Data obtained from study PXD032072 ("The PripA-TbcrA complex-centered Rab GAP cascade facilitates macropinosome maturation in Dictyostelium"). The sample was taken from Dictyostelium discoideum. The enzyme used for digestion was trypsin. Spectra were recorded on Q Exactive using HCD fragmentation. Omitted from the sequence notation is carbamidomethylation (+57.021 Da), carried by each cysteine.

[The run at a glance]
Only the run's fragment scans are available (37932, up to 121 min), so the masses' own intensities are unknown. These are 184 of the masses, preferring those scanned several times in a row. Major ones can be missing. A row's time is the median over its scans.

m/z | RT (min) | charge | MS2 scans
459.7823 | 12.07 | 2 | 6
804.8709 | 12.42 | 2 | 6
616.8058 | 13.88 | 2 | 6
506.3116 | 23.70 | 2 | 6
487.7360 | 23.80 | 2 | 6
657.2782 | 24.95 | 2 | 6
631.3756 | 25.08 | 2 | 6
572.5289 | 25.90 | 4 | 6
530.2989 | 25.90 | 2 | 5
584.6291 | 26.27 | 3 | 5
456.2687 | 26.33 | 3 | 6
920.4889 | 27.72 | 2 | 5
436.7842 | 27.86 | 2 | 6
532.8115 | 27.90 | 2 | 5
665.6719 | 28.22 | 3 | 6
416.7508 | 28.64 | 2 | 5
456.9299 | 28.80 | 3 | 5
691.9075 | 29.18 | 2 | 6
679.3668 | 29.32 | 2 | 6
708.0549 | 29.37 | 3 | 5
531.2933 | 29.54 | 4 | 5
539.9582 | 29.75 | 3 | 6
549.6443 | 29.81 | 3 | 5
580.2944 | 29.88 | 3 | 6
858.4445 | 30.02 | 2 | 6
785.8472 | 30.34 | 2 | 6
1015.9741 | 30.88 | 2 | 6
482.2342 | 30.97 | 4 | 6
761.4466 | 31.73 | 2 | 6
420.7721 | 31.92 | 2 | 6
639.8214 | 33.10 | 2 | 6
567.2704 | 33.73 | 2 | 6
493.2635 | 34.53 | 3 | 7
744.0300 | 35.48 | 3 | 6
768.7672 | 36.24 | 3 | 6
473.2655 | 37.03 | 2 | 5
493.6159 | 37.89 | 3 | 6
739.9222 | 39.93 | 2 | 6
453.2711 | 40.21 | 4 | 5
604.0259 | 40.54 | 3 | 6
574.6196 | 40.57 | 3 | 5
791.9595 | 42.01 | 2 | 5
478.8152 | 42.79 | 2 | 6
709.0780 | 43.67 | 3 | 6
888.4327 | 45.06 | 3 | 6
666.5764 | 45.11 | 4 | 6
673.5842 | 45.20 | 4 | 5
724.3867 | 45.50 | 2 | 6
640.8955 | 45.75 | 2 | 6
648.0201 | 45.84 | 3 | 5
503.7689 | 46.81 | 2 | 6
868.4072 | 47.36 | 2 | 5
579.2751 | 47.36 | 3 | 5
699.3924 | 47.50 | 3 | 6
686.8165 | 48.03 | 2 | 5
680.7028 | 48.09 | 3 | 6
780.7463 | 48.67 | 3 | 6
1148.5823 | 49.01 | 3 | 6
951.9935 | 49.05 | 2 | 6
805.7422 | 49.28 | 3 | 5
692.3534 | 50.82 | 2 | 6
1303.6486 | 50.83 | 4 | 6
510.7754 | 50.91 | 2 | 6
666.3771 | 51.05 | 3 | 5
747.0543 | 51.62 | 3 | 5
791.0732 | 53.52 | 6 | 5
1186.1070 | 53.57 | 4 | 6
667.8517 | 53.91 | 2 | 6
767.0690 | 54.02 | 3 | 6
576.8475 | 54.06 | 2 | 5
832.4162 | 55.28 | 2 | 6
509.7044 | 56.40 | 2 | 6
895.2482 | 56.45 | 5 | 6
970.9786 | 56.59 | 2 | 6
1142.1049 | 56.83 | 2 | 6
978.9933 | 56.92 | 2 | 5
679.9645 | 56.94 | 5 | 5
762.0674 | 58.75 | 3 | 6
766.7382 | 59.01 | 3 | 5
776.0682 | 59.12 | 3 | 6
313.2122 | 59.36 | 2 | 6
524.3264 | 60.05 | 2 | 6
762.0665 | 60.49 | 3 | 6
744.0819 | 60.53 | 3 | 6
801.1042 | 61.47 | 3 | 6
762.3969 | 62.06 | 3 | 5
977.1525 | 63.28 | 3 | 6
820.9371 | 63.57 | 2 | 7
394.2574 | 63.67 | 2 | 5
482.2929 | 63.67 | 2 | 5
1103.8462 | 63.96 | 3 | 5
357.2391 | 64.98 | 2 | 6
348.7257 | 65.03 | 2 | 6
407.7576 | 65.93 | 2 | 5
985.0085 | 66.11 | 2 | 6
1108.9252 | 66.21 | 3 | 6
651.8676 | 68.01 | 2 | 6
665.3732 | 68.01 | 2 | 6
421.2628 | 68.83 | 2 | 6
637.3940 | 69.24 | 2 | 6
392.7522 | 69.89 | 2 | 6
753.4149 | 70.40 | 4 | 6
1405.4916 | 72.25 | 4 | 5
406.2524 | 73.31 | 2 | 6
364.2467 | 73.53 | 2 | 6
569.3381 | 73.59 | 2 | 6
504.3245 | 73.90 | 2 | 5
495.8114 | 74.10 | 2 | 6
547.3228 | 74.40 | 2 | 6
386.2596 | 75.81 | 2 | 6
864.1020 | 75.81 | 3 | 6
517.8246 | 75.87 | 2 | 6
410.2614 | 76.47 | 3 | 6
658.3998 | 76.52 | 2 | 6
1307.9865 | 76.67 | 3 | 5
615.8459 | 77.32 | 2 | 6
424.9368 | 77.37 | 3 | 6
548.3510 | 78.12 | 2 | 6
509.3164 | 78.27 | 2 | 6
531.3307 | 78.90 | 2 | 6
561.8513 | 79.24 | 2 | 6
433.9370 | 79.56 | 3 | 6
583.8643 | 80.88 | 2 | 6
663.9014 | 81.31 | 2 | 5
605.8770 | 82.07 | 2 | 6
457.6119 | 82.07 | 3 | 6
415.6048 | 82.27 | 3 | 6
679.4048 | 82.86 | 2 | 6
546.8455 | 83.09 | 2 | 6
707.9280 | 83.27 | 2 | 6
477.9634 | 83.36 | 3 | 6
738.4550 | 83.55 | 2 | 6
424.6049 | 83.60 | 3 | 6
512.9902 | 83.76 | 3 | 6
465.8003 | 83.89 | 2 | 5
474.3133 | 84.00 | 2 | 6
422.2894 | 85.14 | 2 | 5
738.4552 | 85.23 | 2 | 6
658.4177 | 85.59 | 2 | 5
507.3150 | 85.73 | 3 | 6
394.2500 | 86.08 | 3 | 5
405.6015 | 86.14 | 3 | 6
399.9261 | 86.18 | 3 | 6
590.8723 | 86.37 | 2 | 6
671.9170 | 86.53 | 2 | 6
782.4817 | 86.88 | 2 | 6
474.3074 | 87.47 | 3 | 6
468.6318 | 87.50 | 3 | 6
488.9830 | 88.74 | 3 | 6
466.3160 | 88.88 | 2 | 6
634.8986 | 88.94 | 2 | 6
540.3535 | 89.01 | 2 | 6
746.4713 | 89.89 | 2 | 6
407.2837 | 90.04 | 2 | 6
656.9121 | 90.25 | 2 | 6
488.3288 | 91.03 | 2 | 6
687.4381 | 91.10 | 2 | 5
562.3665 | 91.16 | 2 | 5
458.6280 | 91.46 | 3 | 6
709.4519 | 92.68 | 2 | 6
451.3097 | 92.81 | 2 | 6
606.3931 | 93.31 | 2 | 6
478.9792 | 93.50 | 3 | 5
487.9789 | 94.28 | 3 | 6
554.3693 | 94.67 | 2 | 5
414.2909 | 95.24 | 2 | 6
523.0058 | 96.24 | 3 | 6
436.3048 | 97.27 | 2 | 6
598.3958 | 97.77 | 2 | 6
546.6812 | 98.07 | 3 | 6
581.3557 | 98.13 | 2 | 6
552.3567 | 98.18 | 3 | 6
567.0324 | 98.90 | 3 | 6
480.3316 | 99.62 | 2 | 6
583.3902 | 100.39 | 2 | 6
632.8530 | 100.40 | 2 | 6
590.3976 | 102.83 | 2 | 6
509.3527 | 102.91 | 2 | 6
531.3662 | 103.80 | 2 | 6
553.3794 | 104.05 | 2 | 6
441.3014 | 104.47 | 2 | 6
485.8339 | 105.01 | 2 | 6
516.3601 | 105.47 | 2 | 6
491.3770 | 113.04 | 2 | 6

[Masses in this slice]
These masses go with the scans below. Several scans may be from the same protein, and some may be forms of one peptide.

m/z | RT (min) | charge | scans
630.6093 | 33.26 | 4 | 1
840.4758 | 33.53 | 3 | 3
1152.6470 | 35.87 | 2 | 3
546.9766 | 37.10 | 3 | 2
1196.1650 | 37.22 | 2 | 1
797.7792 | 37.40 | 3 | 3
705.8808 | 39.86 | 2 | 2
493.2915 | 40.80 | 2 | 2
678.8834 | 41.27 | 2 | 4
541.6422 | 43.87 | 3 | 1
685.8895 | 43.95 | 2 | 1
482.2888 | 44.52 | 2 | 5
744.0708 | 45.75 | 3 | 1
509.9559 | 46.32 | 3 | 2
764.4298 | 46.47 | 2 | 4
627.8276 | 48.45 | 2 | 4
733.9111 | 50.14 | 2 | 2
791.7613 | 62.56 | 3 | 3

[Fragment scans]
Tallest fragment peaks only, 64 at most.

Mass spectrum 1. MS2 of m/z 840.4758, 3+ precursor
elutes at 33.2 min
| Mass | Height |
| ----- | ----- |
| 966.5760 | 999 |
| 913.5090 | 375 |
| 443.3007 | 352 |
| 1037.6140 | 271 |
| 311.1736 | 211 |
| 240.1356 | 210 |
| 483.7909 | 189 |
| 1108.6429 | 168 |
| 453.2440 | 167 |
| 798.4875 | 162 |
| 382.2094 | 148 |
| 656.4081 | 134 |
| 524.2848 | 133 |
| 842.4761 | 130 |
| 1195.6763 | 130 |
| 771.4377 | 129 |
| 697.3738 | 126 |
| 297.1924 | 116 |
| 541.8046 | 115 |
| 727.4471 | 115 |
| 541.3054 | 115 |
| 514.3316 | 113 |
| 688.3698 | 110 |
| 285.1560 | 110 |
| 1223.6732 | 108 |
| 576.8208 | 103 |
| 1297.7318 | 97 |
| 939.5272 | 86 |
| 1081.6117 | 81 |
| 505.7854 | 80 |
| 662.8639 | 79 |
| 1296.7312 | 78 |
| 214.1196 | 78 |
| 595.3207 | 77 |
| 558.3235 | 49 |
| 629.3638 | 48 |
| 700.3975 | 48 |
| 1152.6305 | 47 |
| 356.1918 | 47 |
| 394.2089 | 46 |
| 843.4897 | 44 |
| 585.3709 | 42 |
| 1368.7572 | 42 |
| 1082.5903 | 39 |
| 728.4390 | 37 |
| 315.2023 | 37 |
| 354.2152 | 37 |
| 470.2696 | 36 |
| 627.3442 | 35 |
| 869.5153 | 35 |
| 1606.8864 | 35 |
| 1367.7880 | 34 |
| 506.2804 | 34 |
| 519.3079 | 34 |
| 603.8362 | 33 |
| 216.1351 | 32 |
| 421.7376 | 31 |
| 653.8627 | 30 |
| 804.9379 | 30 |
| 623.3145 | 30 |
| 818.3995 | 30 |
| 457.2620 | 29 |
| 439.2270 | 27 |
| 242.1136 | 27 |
Labelled peaks:
966.58  y11
913.51  b11
443.30  y4
1037.61  y12
311.17  internal-AAAP
240.14  internal-AAP
483.79  y11++
1108.64  y13
453.24  internal-PAAAAA
798.49  y9
382.21  internal-PAAAA
656.41  y7
842.48  b10
1195.68  y14
771.44  b9
697.37  b17-H2O++
297.19  b3-H2O
541.80  b13++ iso1
727.45  y8
541.31  b13++
514.33  y5
285.16  internal-AAAA
1223.67  b15
576.82  b14++
1297.73  y15 iso1
1081.61  b13
505.79  b12++
662.86  b16++
1296.73  y15
214.12  internal-AAA
558.32  b6
629.36  b7
700.40  b8
1152.63  b14
585.37  y6
315.20  b3
354.22  b4-H2O
869.52  y10
1606.89  y19
1367.79  y16
519.31  y12++
603.84  b15-NH3++
216.14  b2
421.74  b10++
653.86  b16-H2O++
457.26  b11++
Call: SKVGSVAAAAAPAAATSAAPAAAAAAPAKK (0.99)
Source protein: Large ribosomal subunit protein P2 (rplp2, P22683)

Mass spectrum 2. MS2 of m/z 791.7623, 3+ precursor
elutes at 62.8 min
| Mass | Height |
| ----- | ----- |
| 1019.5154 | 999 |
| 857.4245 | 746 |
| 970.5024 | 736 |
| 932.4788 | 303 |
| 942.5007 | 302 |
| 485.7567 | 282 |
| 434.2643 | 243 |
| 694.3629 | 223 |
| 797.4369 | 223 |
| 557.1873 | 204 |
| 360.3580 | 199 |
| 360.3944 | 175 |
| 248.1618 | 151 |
Labelled peaks:
1019.52  y11
857.42  b7
970.50  b8
932.48  y10
485.76  b8++
434.26  y4
694.36  b6
248.16  y2
Call: M[Oxidation]KYLAAYLLASLSGNANAASVTK (0.90)
Source protein: Large ribosomal subunit protein P2 (rplp2, P22683)

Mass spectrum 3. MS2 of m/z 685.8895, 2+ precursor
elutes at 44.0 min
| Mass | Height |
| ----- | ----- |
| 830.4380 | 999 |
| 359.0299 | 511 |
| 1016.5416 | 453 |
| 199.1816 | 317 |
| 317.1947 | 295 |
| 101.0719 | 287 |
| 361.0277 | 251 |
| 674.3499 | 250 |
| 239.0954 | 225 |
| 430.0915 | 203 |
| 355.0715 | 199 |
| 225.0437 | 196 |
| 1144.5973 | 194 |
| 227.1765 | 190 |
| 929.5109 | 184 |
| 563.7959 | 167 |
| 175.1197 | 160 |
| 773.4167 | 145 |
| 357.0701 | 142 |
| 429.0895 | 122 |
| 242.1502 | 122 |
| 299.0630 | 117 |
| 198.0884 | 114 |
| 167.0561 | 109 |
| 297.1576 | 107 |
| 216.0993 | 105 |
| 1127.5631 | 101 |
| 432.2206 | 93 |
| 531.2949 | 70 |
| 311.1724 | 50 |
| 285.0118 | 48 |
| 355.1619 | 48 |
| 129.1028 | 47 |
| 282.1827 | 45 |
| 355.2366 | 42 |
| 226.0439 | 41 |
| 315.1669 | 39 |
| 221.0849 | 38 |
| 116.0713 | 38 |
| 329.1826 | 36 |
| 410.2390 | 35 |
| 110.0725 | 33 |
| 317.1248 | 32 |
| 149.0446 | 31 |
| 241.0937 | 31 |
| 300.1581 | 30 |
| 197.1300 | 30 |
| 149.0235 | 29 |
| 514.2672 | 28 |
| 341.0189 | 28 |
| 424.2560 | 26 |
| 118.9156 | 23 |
Labelled peaks:
830.44  y8
1016.54  y10
199.18  a2
317.19  y3
101.07  imm. Q
674.35  y6
1144.60  y11
227.18  b2
929.51  y9
563.80  y11-H2O++
175.12  y1
773.42  y7
242.15  internal-LQ
198.09  internal-QS-H2O
297.16  internal-QSV-H2O
216.10  internal-QS
1127.56  y11-NH3
432.22  y4
531.29  y5
311.17  internal-LQS-H2O
355.24  b3
315.17  internal-QSV
329.18  internal-LQS
300.16  internal-GVE[Methyl]
514.27  y5-NH3
424.26  b4-H2O
Call: ILQSVGVE[Methyl]VDAAR (0.90)
Source protein: Large ribosomal subunit protein P2 (rplp2, P22683)

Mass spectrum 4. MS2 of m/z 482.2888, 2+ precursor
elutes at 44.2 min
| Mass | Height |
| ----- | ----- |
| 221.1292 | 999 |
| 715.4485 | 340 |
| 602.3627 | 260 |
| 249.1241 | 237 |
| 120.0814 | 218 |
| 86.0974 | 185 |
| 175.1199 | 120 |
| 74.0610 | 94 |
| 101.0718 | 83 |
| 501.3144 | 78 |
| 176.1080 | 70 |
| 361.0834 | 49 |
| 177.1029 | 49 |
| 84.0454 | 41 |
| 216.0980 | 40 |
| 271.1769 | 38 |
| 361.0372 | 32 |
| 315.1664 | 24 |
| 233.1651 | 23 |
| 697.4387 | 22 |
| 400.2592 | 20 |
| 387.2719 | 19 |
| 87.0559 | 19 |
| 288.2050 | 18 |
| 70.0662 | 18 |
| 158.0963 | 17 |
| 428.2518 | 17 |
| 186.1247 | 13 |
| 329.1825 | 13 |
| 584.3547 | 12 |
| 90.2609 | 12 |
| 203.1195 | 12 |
Labelled peaks:
221.13  a2
715.45  y6
602.36  y5
249.12  b2
120.08  imm. F
86.10  imm. L/I
175.12  y1
74.06  a1
501.31  y4
216.10  internal-TN
271.18  y2-NH3
315.17  internal-TNV
697.44  y6-H2O
387.27  y3
87.06  imm. N
288.21  y2
428.25  internal-LTNV
329.18  internal-LTN
584.35  y5-H2O
Call: TFLTNVIR (0.99)
Source protein: Histone H4 (H4a, Q76NW2)

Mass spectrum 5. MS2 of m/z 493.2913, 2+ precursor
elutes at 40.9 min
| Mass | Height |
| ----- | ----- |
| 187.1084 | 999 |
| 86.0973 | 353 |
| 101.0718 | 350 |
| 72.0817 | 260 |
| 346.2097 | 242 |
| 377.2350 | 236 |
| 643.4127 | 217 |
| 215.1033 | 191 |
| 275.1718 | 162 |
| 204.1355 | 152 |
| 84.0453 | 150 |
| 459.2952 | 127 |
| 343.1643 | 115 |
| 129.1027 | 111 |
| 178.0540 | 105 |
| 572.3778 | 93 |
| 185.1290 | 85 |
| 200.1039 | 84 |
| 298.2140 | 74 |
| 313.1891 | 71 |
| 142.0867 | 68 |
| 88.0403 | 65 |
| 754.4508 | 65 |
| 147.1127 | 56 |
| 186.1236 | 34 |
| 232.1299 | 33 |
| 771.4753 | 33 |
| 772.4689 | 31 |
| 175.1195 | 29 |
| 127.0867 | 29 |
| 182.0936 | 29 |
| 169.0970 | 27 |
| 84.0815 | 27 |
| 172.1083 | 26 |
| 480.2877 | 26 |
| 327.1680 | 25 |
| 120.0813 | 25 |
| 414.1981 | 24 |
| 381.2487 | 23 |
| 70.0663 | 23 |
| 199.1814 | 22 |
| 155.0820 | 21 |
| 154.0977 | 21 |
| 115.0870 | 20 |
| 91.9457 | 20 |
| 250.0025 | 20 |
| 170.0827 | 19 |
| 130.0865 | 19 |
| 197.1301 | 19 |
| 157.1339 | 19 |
Labelled peaks:
187.11  a2
86.10  imm. L/I
101.07  imm. Q
72.08  imm. V
346.21  y4
643.41  y7
215.10  b2
275.17  y3
204.14  y2
84.05  imm. Q-NH3
459.30  y5
343.16  b3
129.10  y1-H2O
572.38  y6
185.13  internal-AL
200.10  internal-QA
298.21  internal-ALI
313.19  internal-QAL
88.04  a1
754.45  y8-NH3
147.11  y1
186.12  y2-H2O
771.48  y8
84.08  imm. K-NH3
172.11  internal-QA-CO
414.20  b4
130.09  y1-NH3
157.13  internal-AL-CO
Call: DVQALIAAGK (0.99)
Source protein: Large ribosomal subunit protein P2 (rplp2, P22683)

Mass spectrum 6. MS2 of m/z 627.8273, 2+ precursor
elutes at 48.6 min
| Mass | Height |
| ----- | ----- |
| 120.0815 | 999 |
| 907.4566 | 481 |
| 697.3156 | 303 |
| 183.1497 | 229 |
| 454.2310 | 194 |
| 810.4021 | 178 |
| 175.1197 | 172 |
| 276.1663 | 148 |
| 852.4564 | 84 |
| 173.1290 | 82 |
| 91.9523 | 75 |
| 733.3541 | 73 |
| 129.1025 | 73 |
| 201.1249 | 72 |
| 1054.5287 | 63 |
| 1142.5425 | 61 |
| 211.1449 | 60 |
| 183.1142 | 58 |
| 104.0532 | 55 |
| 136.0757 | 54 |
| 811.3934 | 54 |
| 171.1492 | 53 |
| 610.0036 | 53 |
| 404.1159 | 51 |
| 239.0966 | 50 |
Labelled peaks:
120.08  imm. F
907.46  y7
697.32  y5
183.15  internal-PI-CO
454.23  y7++
810.40  y6
175.12  y1
276.17  y2
173.13  a2
201.12  b2
1054.53  y8
211.14  internal-PI
183.11  b2-H2O
136.08  imm. Y
Call: ISFPIYEETR (0.99)
Source protein: Histone H4 (H4a, Q76NW2)

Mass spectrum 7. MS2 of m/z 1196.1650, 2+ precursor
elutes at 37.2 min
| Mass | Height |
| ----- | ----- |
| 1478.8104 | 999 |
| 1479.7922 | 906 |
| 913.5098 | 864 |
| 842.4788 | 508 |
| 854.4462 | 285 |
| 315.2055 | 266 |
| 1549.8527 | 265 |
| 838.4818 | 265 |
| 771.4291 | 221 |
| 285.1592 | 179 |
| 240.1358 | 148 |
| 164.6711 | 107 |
Against scan 1, this peptide measures about 128.09 Da lighter. Shared peaks include that scan's b3, b9, b10 and b11. Moved by the same mass: that scan's y11 to 838.48 (y10 here), y19 to 1478.81 (y18 here).
Labelled peaks:
1478.81  y18
913.51  b11
842.48  b10
315.21  b3
1549.85  y19
838.48  y10
771.43  b9
285.16  internal-AAAA
240.14  internal-AAP
Call: SKVGSVAAAAAPAAATSAAPAAAAAAPAK (0.60)
Source protein: Large ribosomal subunit protein P2 (rplp2, P22683), if the peptide is right

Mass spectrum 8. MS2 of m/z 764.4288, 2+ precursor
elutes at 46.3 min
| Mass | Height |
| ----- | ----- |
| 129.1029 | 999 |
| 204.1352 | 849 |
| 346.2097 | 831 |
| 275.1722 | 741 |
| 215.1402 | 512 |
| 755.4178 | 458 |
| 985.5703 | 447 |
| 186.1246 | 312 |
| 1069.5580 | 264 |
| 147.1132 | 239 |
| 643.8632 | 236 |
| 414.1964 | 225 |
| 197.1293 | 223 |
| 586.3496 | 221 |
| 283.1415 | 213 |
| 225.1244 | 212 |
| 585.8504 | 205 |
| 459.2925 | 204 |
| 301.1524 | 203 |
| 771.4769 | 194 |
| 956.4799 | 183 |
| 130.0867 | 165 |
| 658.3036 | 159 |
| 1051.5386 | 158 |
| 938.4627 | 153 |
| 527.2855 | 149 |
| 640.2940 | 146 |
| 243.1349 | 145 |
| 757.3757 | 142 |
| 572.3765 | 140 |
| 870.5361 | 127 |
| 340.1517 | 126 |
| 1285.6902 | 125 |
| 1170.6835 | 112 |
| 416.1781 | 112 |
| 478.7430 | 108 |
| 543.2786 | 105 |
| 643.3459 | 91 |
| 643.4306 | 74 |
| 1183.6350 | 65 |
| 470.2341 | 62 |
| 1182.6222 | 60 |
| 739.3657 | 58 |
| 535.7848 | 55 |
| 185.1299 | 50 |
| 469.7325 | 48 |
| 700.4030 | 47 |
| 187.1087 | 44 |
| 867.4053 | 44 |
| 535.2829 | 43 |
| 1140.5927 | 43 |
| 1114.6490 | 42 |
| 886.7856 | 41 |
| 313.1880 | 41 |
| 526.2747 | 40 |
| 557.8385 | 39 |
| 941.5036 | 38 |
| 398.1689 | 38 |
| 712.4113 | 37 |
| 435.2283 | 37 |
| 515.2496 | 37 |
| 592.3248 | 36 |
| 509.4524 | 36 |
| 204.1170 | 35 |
Against scan 5, the neutral mass is about 542.28 Da heavier. Shared peaks include scan 5's y1, y2, y3, y4, y5, y6 and y8. Moved by the same mass: that scan's b2 to 757.38 (b7 here), b4 to 956.48 (b9 here).
Labelled peaks:
129.10  y1-H2O
204.14  y2
346.21  y4
275.17  y3
215.14  a2
755.42  precursor-H2O++
985.57  y10
186.12  y2-H2O
1069.56  b10
147.11  y1
414.20  internal-DVQA
586.35  y12++ iso1
225.12  b2-H2O
585.85  y12++
459.29  y5
301.15  internal-DGK
771.48  y8
956.48  b9
130.09  y1-NH3
658.30  b6
1051.54  b10-H2O
938.46  b9-H2O
640.29  b6-H2O
243.13  b2
757.38  b7
572.38  y6
870.54  y9
340.15  b3-H2O
1170.68  y12
416.18  internal-DGKD
478.74  b9++
543.28  b5
1183.64  b11 iso1
1182.62  b11
739.37  b7-H2O
535.78  b10++ iso1
185.13  internal-AL
469.73  b9-H2O++
187.11  y2-NH3
535.28  b10++
313.19  internal-QAL
526.27  b10-H2O++
Call: ELDGKDVQALIAAGK (0.99)
Source protein: Large ribosomal subunit protein P2 (rplp2, P22683)

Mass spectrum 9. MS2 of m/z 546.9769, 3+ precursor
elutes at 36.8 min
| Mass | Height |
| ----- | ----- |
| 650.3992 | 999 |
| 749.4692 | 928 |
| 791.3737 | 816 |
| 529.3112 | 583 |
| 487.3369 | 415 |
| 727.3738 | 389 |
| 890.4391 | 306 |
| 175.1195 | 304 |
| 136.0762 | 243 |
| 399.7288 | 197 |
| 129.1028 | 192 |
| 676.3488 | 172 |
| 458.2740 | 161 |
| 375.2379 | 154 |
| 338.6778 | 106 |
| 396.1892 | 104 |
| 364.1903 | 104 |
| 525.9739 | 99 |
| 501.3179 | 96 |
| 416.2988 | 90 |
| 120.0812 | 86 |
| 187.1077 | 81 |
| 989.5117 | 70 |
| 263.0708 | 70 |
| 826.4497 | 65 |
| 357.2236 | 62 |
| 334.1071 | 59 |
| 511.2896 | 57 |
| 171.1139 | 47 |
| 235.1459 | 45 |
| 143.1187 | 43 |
Labelled peaks:
650.40  y5
749.47  y6
791.37  b7
529.31  b5
487.34  y4
727.37  b7-CH4SO
890.44  b8
175.12  y1
136.08  imm. Y
676.35  b6
458.27  b4
375.24  y6++
338.68  b6++
396.19  b7++
501.32  a5
416.30  y3
989.51  b9
263.07  internal-M[Oxidation]D
826.45  b8-CH4SO
357.22  b3
334.11  internal-AM[Oxidation]D
Call: RTVTAM[Oxidation]DVVYALKR (0.99)
Source protein: Histone H4 (H4a, Q76NW2)

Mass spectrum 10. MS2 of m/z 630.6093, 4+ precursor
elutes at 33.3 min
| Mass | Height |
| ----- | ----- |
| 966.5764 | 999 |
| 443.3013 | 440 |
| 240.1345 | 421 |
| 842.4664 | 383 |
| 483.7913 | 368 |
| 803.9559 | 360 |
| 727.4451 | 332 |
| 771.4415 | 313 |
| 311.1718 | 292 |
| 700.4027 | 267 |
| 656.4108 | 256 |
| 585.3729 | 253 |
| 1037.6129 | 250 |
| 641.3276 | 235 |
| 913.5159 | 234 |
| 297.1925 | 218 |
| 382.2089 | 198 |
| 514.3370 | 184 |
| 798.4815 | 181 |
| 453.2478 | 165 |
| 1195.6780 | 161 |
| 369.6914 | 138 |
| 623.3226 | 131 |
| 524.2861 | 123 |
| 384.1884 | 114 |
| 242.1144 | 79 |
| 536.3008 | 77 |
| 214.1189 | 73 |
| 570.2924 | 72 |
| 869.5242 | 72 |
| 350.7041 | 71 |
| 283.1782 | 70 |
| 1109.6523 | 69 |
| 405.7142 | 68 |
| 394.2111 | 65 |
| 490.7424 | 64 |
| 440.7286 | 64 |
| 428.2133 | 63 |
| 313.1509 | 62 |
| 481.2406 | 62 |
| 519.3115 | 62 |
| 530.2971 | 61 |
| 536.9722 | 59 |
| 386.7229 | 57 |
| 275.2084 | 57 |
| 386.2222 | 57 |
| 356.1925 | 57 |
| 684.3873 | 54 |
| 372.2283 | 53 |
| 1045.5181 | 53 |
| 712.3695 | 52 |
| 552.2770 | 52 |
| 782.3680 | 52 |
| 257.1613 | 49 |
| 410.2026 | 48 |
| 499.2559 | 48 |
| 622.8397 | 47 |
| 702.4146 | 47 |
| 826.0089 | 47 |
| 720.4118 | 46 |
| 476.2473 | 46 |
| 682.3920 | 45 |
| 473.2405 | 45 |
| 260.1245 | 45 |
The same neutral mass as scan 1, in a different charge state and at about the same time. Recurring here: scan 1's y8, y9, y10, y11, y11++, y12, y12++ and y14.
Labelled peaks:
966.58  y11
443.30  y4
240.13  internal-AAP
842.47  b10
483.79  y11++
803.96  y19++
727.45  y8
771.44  b9
311.17  internal-AAAP
700.40  b8
656.41  y7
585.37  y6
1037.61  y12
913.52  b11
297.19  b3-H2O
382.21  internal-PAAAA
514.34  y5
798.48  y9
453.25  internal-PAAAAA
1195.68  y14
242.11  internal-ATS-H2O
536.30  y19+++
214.12  internal-AAA
869.52  y10
350.70  b8++
519.31  y12++
275.21  y2
386.22  b9++
684.39  y16++
372.23  b4
499.26  internal-PAAATS
682.39  b8-H2O
260.12  internal-ATS
Call: SKVGSVAAAAAPAAATSAAPAAAAAAPAKK (0.99)
Source protein: Large ribosomal subunit protein P2 (rplp2, P22683)

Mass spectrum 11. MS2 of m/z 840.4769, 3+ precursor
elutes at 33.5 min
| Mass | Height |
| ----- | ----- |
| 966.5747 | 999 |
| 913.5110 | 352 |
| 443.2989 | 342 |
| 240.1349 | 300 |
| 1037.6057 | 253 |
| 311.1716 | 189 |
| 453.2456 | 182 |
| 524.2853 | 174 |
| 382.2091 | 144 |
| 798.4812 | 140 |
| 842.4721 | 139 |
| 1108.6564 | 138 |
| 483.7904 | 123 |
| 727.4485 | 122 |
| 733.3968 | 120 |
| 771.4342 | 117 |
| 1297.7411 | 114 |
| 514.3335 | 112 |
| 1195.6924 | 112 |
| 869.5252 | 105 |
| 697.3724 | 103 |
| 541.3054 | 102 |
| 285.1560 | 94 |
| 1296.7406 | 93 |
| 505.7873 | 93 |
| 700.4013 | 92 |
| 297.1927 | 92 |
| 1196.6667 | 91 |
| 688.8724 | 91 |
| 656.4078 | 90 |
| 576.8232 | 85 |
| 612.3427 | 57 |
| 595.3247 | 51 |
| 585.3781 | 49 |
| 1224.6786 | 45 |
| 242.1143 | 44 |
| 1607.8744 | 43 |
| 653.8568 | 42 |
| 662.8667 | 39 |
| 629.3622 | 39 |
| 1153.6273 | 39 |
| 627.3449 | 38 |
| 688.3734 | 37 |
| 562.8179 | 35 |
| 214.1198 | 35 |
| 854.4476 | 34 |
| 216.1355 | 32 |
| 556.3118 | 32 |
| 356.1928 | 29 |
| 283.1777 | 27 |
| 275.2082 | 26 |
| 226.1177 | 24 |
Same neutral mass as scan 10, at another charge and at about the same time. Shared peaks include that scan's y7, y8, y9, y10, y11, y11++, y12 and y14.
Labelled peaks:
966.57  y11
913.51  b11
443.30  y4
240.13  internal-AAP
1037.61  y12
311.17  internal-AAAP
453.25  internal-PAAAAA
382.21  internal-PAAAA
798.48  y9
842.47  b10
1108.66  y13
483.79  y11++
727.45  y8
733.40  b18-NH3++
771.43  b9
1297.74  y15 iso1
514.33  y5
1195.69  y14
869.53  y10
697.37  b17-H2O++
541.31  b13++
285.16  internal-AAAA
1296.74  y15
505.79  b12++
700.40  b8
297.19  b3-H2O
656.41  y7
576.82  b14++
612.34  b15++
585.38  y6
653.86  b16-H2O++
662.87  b16++
629.36  b7
214.12  internal-AAA
216.14  b2
275.21  y2
Call: SKVGSVAAAAAPAAATSAAPAAAAAAPAKK (0.99)
Source protein: Large ribosomal subunit protein P2 (rplp2, P22683)

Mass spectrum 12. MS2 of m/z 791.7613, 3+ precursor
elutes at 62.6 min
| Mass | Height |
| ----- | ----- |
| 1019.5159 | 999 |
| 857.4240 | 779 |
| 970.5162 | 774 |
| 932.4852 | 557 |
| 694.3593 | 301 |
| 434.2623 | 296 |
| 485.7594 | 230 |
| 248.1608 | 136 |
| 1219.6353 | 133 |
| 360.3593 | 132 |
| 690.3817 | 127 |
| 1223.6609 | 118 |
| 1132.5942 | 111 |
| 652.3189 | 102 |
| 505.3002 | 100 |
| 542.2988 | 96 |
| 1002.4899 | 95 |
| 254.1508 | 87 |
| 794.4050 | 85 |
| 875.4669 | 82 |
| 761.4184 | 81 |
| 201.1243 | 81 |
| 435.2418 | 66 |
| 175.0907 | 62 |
Same precursor as scan 2 and at about the same time. Shared peaks include that scan's b6, b7, b8, b8++, y2, y4, y10 and y11.
Labelled peaks:
1019.52  y11
857.42  b7
970.52  b8
932.49  y10
694.36  b6
434.26  y4
485.76  b8++
248.16  y2
1219.64  y13
690.38  y7
1223.66  b11-H2O
1132.59  y12
505.30  y5
542.30  b9++
1002.49  y11-NH3
875.47  y9
761.42  y8
201.12  internal-SL
Call: M[Oxidation]KYLAAYLLASLSGNANAASVTK (0.99)
Source protein: Large ribosomal subunit protein P2 (rplp2, P22683)

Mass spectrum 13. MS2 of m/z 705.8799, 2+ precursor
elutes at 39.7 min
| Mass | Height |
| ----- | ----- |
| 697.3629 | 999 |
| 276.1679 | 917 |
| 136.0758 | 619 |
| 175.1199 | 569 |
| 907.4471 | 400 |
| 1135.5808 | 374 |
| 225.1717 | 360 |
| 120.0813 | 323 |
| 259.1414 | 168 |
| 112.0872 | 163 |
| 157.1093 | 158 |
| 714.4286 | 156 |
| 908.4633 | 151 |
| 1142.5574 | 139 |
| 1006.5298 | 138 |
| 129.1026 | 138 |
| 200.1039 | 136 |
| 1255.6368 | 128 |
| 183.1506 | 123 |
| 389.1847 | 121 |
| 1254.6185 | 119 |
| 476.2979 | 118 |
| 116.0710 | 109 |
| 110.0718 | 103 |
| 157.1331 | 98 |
Against scan 6, the neutral mass is about 156.11 Da heavier. The peaks in common include that scan's y1, y2 and y7.
Labelled peaks:
697.36  precursor-NH3++
276.17  y2
136.08  imm. Y
175.12  y1
907.45  y7
1135.58  b9
120.08  imm. F
259.14  y2-NH3
112.09  imm. R-NH3
157.11  y1-H2O
714.43  b6
1006.53  b8
1254.62  y10
Call: RISFPIYEETR (0.99)
Source protein: Histone H4 (H4a, Q76NW2)

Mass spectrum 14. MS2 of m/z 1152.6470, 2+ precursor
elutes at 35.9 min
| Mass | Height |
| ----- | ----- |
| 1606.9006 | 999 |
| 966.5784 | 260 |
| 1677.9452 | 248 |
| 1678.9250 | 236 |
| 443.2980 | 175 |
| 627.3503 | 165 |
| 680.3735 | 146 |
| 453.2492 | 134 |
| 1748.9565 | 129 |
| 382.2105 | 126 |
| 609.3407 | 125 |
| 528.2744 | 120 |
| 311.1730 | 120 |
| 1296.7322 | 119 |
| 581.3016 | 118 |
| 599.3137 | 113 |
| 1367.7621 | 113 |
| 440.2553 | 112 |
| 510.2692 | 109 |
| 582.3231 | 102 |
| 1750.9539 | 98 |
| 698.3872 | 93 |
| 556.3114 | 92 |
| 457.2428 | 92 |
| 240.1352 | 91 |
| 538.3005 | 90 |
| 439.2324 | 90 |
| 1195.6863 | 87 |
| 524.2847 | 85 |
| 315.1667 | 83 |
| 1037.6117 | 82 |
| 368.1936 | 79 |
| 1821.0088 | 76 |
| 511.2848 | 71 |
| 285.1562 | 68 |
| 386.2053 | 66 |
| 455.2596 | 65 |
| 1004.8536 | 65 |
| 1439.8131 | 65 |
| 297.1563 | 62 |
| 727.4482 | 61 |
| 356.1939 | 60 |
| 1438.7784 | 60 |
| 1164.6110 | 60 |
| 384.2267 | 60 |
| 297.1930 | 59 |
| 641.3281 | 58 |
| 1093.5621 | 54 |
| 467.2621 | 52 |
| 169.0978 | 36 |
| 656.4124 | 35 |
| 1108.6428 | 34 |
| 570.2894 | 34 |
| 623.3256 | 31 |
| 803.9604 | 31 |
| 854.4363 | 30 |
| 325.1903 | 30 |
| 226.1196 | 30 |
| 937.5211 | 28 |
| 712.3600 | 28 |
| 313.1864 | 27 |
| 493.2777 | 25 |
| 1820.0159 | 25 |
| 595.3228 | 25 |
Compared with scan 1, the neutral mass is about 215.13 Da lighter. The peaks in common include scan 1's y8, y11, y12, y13, y14, y15, y16 and y19. Shifted by that mass: that scan's b9 to 556.31 (b7 here), b10 to 627.35 (b8 here), b11 to 698.39 (b9 here), b14 to 937.52 (b12 here).
Labelled peaks:
1606.90  y19
966.58  y11
1677.95  y20
443.30  y4
627.35  b8
680.37  b9-H2O
453.25  internal-PAAAAA
1748.96  y21
382.21  internal-PAAAA
609.34  b8-H2O
311.17  internal-AAAP
1296.73  y15
1367.76  y16
698.39  b9
556.31  b7
240.14  internal-AAP
538.30  b7-H2O
1195.69  y14
315.17  internal-GSVA
1037.61  y12
285.16  internal-AAAA
727.45  y8
297.19  internal-PAK
467.26  b6-H2O
169.10  internal-AP
656.41  y7
1108.64  y13
803.96  y19++
325.19  b4-H2O
226.12  b3-H2O
937.52  b12
313.19  internal-VAAA
1820.02  y22
Call: VGSVAAAAAPAAATSAAPAAAAAAPAKK (0.99)
Source protein: Large ribosomal subunit protein P2 (rplp2, P22683)

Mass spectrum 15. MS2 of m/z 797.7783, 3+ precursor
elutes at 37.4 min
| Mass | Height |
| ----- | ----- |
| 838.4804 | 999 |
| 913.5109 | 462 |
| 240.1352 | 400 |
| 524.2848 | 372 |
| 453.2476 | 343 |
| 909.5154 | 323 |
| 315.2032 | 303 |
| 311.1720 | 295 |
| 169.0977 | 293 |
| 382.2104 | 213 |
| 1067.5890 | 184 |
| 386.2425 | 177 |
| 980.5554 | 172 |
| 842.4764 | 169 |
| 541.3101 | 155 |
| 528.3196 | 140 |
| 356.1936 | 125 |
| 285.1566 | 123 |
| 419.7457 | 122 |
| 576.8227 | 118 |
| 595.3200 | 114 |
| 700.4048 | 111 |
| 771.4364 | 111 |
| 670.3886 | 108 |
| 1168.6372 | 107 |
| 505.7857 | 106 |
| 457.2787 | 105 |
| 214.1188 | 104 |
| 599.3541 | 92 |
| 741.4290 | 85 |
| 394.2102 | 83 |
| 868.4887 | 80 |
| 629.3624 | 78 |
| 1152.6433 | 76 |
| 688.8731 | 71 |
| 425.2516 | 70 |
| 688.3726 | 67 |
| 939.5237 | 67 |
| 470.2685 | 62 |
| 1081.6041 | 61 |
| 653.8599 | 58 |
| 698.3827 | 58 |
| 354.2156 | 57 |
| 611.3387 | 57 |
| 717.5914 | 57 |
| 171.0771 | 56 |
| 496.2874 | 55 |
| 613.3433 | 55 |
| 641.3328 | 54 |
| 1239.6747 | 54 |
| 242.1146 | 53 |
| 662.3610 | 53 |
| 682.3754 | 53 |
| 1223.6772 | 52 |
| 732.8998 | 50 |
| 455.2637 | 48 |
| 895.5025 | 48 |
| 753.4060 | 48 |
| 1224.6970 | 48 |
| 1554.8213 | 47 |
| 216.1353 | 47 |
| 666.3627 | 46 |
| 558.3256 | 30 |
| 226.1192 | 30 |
Relative to scan 1, the neutral mass is about 128.09 Da lighter. Shared peaks include scan 1's b10, b11, b12++, b13, b13++, b14, b14++ and b15. Moved by the same mass: that scan's y5 to 386.24 (y4 here), y6 to 457.28 (y5 here), y7 to 528.32 (y6 here), y8 to 599.35 (y7 here), y9 to 670.39 (y8 here).
Labelled peaks:
838.48  y10
913.51  b11
240.14  internal-AAP
453.25  internal-PAAAAA
909.52  y11
315.20  b3
311.17  internal-AAAP
169.10  internal-AP
382.21  internal-PAAAA
1067.59  y13
386.24  y4
980.56  y12
842.48  b10
541.31  b13++
528.32  y6
285.16  internal-AAAA
419.75  y10++
576.82  b14++
700.40  b8
771.44  b9
670.39  y8
1168.64  y14
505.79  b12++
457.28  y5
214.12  internal-AAA
599.35  y7
741.43  y9
629.36  b7
1152.64  b14
1081.60  b13
653.86  b16-H2O++
354.22  b4-H2O
611.34  y15-H2O++
1239.67  y15
1223.68  b15
732.90  b18-H2O++
455.26  y11++
895.50  b11-H2O
216.14  b2
558.33  b6
Call: SKVGSVAAAAAPAAATSAAPAAAAAAPAK (0.99)
Source protein: Large ribosomal subunit protein P2 (rplp2, P22683)

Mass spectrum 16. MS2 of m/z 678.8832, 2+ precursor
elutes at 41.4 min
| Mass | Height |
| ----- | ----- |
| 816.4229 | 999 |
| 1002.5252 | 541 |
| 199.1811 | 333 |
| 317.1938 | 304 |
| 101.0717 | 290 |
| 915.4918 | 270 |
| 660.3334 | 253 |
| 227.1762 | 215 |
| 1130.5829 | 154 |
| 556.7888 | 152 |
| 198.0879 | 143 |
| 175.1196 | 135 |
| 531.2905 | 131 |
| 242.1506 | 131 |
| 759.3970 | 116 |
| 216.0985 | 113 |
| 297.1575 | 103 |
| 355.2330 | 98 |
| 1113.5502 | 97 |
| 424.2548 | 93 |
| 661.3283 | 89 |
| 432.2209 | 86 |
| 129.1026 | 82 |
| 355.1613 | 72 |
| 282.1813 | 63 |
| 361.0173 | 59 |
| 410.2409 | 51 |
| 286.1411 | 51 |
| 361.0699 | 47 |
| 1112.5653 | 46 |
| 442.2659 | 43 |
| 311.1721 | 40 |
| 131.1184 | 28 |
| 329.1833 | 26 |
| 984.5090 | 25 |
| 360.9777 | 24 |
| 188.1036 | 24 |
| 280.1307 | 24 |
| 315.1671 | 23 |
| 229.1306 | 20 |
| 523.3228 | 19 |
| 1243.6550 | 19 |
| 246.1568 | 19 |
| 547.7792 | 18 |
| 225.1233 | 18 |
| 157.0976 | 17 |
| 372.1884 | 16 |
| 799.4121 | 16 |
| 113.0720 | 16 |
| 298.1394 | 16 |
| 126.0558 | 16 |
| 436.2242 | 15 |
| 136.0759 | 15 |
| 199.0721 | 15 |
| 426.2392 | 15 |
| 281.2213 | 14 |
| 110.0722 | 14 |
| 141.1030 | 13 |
Against scan 3, the neutral mass is about 14.01 Da lighter. The peaks in common include that scan's b2, b3, y1, y3, y4 and y5. Moved by the same mass: scan 3's y6 to 660.33, y7 to 759.40, y8 to 816.42, y9 to 915.49, y10 to 1002.53.
Labelled peaks:
816.42  y8
1002.53  y10
199.18  a2
317.19  y3
101.07  imm. Q
915.49  y9
660.33  y6
227.18  b2
1130.58  y11
556.79  y11-H2O++
198.09  internal-QS-H2O
175.12  y1
531.29  y5
242.15  internal-LQ
759.40  y7
216.10  internal-QS
297.16  internal-QSV-H2O
355.23  b3
1113.55  y11-NH3
424.25  b4-H2O
432.22  y4
129.10  internal-VG-CO
286.14  internal-GVE
1112.57  y11-H2O
442.27  b4
311.17  internal-LQS-H2O
329.18  internal-LQS
984.51  y10-H2O
188.10  internal-QS-CO
315.17  internal-QSV
229.13  y2-NH3
523.32  b5-H2O
246.16  y2
157.10  internal-VG
372.19  internal-QSVG
Call: ILQSVGVEVDAAR (0.99)
Source protein: Large ribosomal subunit protein P2 (rplp2, P22683)

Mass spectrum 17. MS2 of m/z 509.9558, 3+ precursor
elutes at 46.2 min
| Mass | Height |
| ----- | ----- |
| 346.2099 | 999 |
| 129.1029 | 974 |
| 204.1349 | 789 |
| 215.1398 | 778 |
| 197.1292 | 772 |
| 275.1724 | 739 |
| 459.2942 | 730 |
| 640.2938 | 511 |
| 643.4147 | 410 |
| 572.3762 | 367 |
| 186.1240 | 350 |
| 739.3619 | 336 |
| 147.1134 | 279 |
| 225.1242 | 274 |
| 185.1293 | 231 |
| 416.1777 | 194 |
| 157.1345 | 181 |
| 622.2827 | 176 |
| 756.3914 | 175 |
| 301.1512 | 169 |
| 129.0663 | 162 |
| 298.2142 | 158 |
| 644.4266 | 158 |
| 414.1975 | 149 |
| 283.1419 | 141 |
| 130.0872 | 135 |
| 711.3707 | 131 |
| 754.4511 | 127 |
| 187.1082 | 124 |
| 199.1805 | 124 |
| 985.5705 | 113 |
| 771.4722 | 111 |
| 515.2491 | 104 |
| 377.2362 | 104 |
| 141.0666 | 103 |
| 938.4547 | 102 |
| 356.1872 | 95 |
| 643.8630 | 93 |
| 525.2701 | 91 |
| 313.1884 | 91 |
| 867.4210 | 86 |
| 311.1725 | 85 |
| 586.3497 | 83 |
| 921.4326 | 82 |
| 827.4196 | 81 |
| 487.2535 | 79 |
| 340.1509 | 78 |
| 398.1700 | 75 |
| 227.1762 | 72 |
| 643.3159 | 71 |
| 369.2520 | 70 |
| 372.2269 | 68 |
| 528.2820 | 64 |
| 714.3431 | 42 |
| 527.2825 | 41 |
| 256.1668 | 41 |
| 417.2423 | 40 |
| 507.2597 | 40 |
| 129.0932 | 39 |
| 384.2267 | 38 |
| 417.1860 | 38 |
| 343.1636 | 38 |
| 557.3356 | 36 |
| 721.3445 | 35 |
Same neutral mass as scan 8, in a different charge state and at about the same time. The peaks in common include that scan's y1, y2, y3, y4, y5, y6, y8 and y10.
Labelled peaks:
346.21  y4
129.10  y1-H2O
204.13  y2
215.14  a2
275.17  y3
459.29  y5
640.29  b6-H2O
643.41  y7
572.38  y6
186.12  y2-H2O
739.36  b7-H2O
147.11  y1
225.12  b2-H2O
185.13  internal-AL
416.18  internal-DGKD
157.13  internal-AL-CO
301.15  internal-DGK
129.07  internal-AG
298.21  internal-ALI
414.20  internal-DVQA
130.09  y1-NH3
754.45  y8-NH3
187.11  y2-NH3
199.18  internal-LI-CO
985.57  y10
771.47  y8
938.45  b9-H2O
525.27  b5-H2O
313.19  internal-QAL
867.42  b8-H2O
340.15  b3-H2O
227.18  internal-LI
369.25  internal-ALIA
256.17  internal-IAA
343.16  internal-DVQ
557.34  y11++
Call: ELDGKDVQALIAAGK (0.99)
Source protein: Large ribosomal subunit protein P2 (rplp2, P22683)

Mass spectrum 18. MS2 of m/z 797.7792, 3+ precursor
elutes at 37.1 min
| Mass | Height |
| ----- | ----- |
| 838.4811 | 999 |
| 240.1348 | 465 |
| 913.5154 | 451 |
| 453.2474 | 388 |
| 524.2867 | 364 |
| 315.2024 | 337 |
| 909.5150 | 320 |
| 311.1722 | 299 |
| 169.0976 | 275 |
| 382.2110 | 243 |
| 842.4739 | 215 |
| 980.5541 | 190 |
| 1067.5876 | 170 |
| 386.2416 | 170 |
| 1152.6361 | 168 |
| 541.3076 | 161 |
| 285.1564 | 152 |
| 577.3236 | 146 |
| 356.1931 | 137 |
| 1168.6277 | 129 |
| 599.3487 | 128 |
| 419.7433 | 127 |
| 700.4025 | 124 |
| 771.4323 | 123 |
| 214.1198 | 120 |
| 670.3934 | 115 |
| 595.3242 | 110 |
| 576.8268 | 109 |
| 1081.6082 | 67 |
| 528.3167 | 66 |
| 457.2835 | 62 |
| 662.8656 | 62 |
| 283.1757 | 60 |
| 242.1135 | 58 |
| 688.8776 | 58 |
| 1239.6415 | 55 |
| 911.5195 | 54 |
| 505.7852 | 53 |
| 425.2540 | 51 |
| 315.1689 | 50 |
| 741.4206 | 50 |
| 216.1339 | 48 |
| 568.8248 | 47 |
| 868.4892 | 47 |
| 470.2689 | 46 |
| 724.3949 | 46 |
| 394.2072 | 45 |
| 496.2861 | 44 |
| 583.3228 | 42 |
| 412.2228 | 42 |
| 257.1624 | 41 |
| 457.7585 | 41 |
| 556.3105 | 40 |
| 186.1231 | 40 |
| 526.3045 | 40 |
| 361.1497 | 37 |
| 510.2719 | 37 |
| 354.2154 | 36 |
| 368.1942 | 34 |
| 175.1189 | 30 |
The same precursor as scan 15 and at about the same time. Shared peaks include that scan's y8, y9, y10, y10++, y11, y12, y13 and y14.
Labelled peaks:
838.48  y10
240.13  internal-AAP
913.52  b11
453.25  internal-PAAAAA
315.20  b3
909.52  y11
311.17  internal-AAAP
169.10  internal-AP
382.21  internal-PAAAA
842.47  b10
980.55  y12
1067.59  y13
386.24  y4
1152.64  b14
541.31  b13++
285.16  internal-AAAA
577.32  b14++ iso1
1168.63  y14
599.35  y7
419.74  y10++
700.40  b8
771.43  b9
214.12  internal-AAA
670.39  y8
576.83  b14++
1081.61  b13
528.32  y6
457.28  y5
662.87  b16++
505.79  b12++
315.17  internal-GSVA
741.42  y9
216.13  b2
724.39  y9-NH3
412.22  internal-PAAAT
354.22  b4-H2O
Call: SKVGSVAAAAAPAAATSAAPAAAAAAPAK (0.99)
Source protein: Large ribosomal subunit protein P2 (rplp2, P22683)

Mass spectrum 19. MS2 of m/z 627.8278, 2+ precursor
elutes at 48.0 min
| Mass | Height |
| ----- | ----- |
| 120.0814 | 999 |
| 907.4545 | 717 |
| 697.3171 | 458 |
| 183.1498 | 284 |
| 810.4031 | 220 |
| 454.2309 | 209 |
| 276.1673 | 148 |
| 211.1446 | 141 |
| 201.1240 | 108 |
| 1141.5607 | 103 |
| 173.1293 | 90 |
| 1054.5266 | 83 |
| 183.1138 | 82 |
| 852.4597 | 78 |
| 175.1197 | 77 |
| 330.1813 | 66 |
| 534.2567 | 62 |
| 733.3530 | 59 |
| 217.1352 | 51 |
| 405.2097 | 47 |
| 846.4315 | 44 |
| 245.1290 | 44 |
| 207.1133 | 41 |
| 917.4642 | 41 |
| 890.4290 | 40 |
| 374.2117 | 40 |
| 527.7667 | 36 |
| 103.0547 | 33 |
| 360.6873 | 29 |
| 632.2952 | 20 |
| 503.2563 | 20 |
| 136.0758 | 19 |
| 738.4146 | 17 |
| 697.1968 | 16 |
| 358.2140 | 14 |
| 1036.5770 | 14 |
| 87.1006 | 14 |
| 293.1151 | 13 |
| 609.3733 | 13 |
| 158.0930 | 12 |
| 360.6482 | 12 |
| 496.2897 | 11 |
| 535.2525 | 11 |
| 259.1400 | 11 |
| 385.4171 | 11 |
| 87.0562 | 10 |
The same precursor as scan 6. The peaks in common include scan 6's b2, y1, y2, y5, y6, y7, y7++ and y8.
Labelled peaks:
120.08  imm. F
907.45  y7
697.32  y5
183.15  internal-PI-CO
810.40  y6
454.23  y7++
276.17  y2
211.14  internal-PI
201.12  b2
1141.56  y9
173.13  a2
1054.53  y8
183.11  b2-H2O
175.12  y1
330.18  b3-H2O
534.26  y4
217.14  internal-FP-CO
405.21  y3
245.13  internal-FP
890.43  y7-NH3
374.21  internal-PIY
527.77  y8++
632.30  internal-PIYEE
136.08  imm. Y
358.21  internal-FPI
293.12  internal-YE
158.09  y1-NH3
259.14  y2-NH3
Call: ISFPIYEETR (0.99)
Source protein: Histone H4 (H4a, Q76NW2)

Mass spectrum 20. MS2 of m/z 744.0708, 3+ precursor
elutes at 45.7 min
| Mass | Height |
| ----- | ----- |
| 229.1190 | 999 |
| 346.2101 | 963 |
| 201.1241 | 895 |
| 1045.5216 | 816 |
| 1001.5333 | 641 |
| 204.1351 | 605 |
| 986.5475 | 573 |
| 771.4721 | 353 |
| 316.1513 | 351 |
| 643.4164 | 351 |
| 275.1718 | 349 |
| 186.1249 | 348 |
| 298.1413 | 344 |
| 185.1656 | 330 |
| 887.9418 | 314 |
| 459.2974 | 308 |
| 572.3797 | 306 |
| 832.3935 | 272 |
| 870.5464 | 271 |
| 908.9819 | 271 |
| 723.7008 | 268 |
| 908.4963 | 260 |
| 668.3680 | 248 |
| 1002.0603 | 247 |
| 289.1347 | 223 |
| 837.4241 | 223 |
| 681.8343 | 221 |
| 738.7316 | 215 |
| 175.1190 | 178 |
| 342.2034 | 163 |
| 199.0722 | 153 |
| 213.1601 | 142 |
Relative to scan 17, this peptide measures about 702.34 Da heavier. Shared peaks include that scan's y2, y3, y4, y5, y6, y7 and y8. Shifted by that mass, divided by the ion's charge: scan 17's y11++ to 908.50 (y17++ here).
Labelled peaks:
229.12  b2
346.21  y4
201.12  a2
1001.53  y19++
204.14  y2
771.47  y8
316.15  b3
643.42  y7
275.17  y3
186.12  y2-H2O
298.14  b3-H2O
459.30  y5
572.38  y6
832.39  b7
870.55  y9
908.50  y17++
289.13  internal-CK
Call: VESVCKELDGKDVQALIAAGK (0.99)
Source protein: Large ribosomal subunit protein P2 (rplp2, P22683)

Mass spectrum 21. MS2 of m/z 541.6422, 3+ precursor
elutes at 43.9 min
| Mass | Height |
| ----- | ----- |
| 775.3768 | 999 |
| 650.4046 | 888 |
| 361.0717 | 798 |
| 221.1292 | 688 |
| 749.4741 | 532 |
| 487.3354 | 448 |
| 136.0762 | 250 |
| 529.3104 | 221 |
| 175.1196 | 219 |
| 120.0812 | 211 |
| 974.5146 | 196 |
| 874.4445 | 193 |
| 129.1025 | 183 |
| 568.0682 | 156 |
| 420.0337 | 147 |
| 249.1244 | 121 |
Relative to scan 9, this peptide measures about 16.00 Da lighter. Recurring here: scan 9's b5, y1, y4, y5 and y6. Moved by the same mass: scan 9's b7 to 775.38, b8 to 874.44.
Labelled peaks:
775.38  b7
650.40  y5
221.13  b4-NH3++
749.47  y6
487.34  y4
136.08  imm. Y
529.31  b5
175.12  y1
874.44  b8
Call: RTVTAMDVVYALKR (0.90)
Source protein: Histone H4 (H4a, Q76NW2)

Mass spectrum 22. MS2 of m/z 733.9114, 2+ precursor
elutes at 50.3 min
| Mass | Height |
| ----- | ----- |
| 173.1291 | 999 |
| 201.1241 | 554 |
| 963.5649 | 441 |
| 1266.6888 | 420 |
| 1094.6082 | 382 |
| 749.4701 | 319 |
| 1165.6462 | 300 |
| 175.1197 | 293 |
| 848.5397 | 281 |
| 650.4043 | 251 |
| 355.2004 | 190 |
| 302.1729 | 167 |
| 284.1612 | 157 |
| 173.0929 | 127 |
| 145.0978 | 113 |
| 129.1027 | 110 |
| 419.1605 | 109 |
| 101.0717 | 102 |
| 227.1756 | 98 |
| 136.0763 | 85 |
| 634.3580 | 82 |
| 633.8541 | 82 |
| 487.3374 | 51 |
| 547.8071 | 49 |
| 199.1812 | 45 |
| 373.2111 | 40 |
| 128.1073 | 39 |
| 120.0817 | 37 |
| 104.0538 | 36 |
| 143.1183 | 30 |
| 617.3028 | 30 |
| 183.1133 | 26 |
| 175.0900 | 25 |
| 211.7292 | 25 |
Against scan 21, the neutral mass is about 156.10 Da lighter. Recurring here: scan 21's y1, y4, y5 and y6. Shifted by that mass: that scan's b5 to 373.21 (b4 here).
Labelled peaks:
173.13  a2
201.12  b2
963.56  y8
1266.69  y11
1094.61  y9
749.47  y6
1165.65  y10
175.12  y1
848.54  y7
650.40  y5
355.20  b4-H2O
302.17  b3
284.16  b3-H2O
173.09  internal-TA
145.10  internal-TA-CO
419.16  internal-TAMD
136.08  imm. Y
634.36  y11++ iso1
633.85  y11++
487.34  y4
547.81  y9++
373.21  b4
104.05  imm. M
183.11  b2-H2O
Call: TVTAMDVVYALKR (0.99)
Source protein: Histone H4 (H4a, Q76NW2)

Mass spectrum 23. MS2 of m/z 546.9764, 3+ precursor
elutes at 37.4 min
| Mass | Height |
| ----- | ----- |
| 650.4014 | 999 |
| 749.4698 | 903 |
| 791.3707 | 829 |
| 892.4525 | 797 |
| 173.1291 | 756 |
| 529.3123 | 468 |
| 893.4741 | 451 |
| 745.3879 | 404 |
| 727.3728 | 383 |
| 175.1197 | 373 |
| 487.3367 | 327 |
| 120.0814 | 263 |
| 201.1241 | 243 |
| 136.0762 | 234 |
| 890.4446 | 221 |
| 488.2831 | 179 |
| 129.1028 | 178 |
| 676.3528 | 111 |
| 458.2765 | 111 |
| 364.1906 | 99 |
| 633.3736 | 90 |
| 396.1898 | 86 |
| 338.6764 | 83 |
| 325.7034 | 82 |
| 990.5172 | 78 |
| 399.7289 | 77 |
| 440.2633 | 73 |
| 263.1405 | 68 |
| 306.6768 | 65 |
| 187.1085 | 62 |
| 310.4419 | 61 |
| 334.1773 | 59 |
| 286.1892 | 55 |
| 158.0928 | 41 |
The same precursor as scan 9. Shared peaks include that scan's b6++, b7, b7++, b8, y1, y4, y5 and y6.
Labelled peaks:
650.40  y5
749.47  y6
791.37  b7
173.13  internal-TV-CO
529.31  b5
727.37  b7-CH4SO
175.12  y1
487.34  y4
201.12  internal-TV
136.08  imm. Y
890.44  b8
676.35  b6
458.28  b4
633.37  y5-NH3
396.19  b7++
338.68  b6++
325.70  y5++
440.26  b4-H2O
263.14  internal-VY
334.18  internal-VYA
286.19  y2-NH3
158.09  y1-NH3
Call: RTVTAM[Oxidation]DVVYALKR (0.99)
Source protein: Histone H4 (H4a, Q76NW2)

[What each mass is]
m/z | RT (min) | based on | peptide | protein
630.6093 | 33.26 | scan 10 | SKVGSVAAAAAPAAATSAAPAAAAAAPAKK | rplp2
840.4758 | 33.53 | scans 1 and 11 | SKVGSVAAAAAPAAATSAAPAAAAAAPAKK | rplp2
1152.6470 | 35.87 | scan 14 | VGSVAAAAAPAAATSAAPAAAAAAPAKK | rplp2
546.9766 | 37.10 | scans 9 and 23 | RTVTAM[Oxidation]DVVYALKR | H4a
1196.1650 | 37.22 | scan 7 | SKVGSVAAAAAPAAATSAAPAAAAAAPAK (uncertain) | rplp2, if the peptide is right
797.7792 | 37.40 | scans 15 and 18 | SKVGSVAAAAAPAAATSAAPAAAAAAPAK | rplp2
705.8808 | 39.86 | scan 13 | RISFPIYEETR | H4a
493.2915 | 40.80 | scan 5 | DVQALIAAGK | rplp2
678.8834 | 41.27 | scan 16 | ILQSVGVEVDAAR | rplp2
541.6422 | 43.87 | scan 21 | RTVTAMDVVYALKR | H4a
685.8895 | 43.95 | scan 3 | ILQSVGVE[Methyl]VDAAR | rplp2
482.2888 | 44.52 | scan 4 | TFLTNVIR | H4a
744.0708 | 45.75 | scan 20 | VESVCKELDGKDVQALIAAGK | rplp2
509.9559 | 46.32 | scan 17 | ELDGKDVQALIAAGK | rplp2
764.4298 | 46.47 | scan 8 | ELDGKDVQALIAAGK | rplp2
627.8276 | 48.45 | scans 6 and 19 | ISFPIYEETR | H4a
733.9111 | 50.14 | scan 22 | TVTAMDVVYALKR | H4a
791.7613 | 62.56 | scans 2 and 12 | M[Oxidation]KYLAAYLLASLSGNANAASVTK | rplp2

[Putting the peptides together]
- Scans 1, 2, 3, 5, 8, 10, 11, 12, 14, 15, 16, 17, 18 and 20: 8 peptides of Large ribosomal subunit protein P2 (rplp2, P22683). These scans cover residues 1-87 of its 106 residues. Scan 7 may belong here too.
- Scans 4, 6, 9, 13, 19, 21, 22 and 23: 5 peptides of Histone H4 (H4a, Q76NW2). These scans cover residues 51-61, 66-73 and 85-98 of its 108 residues.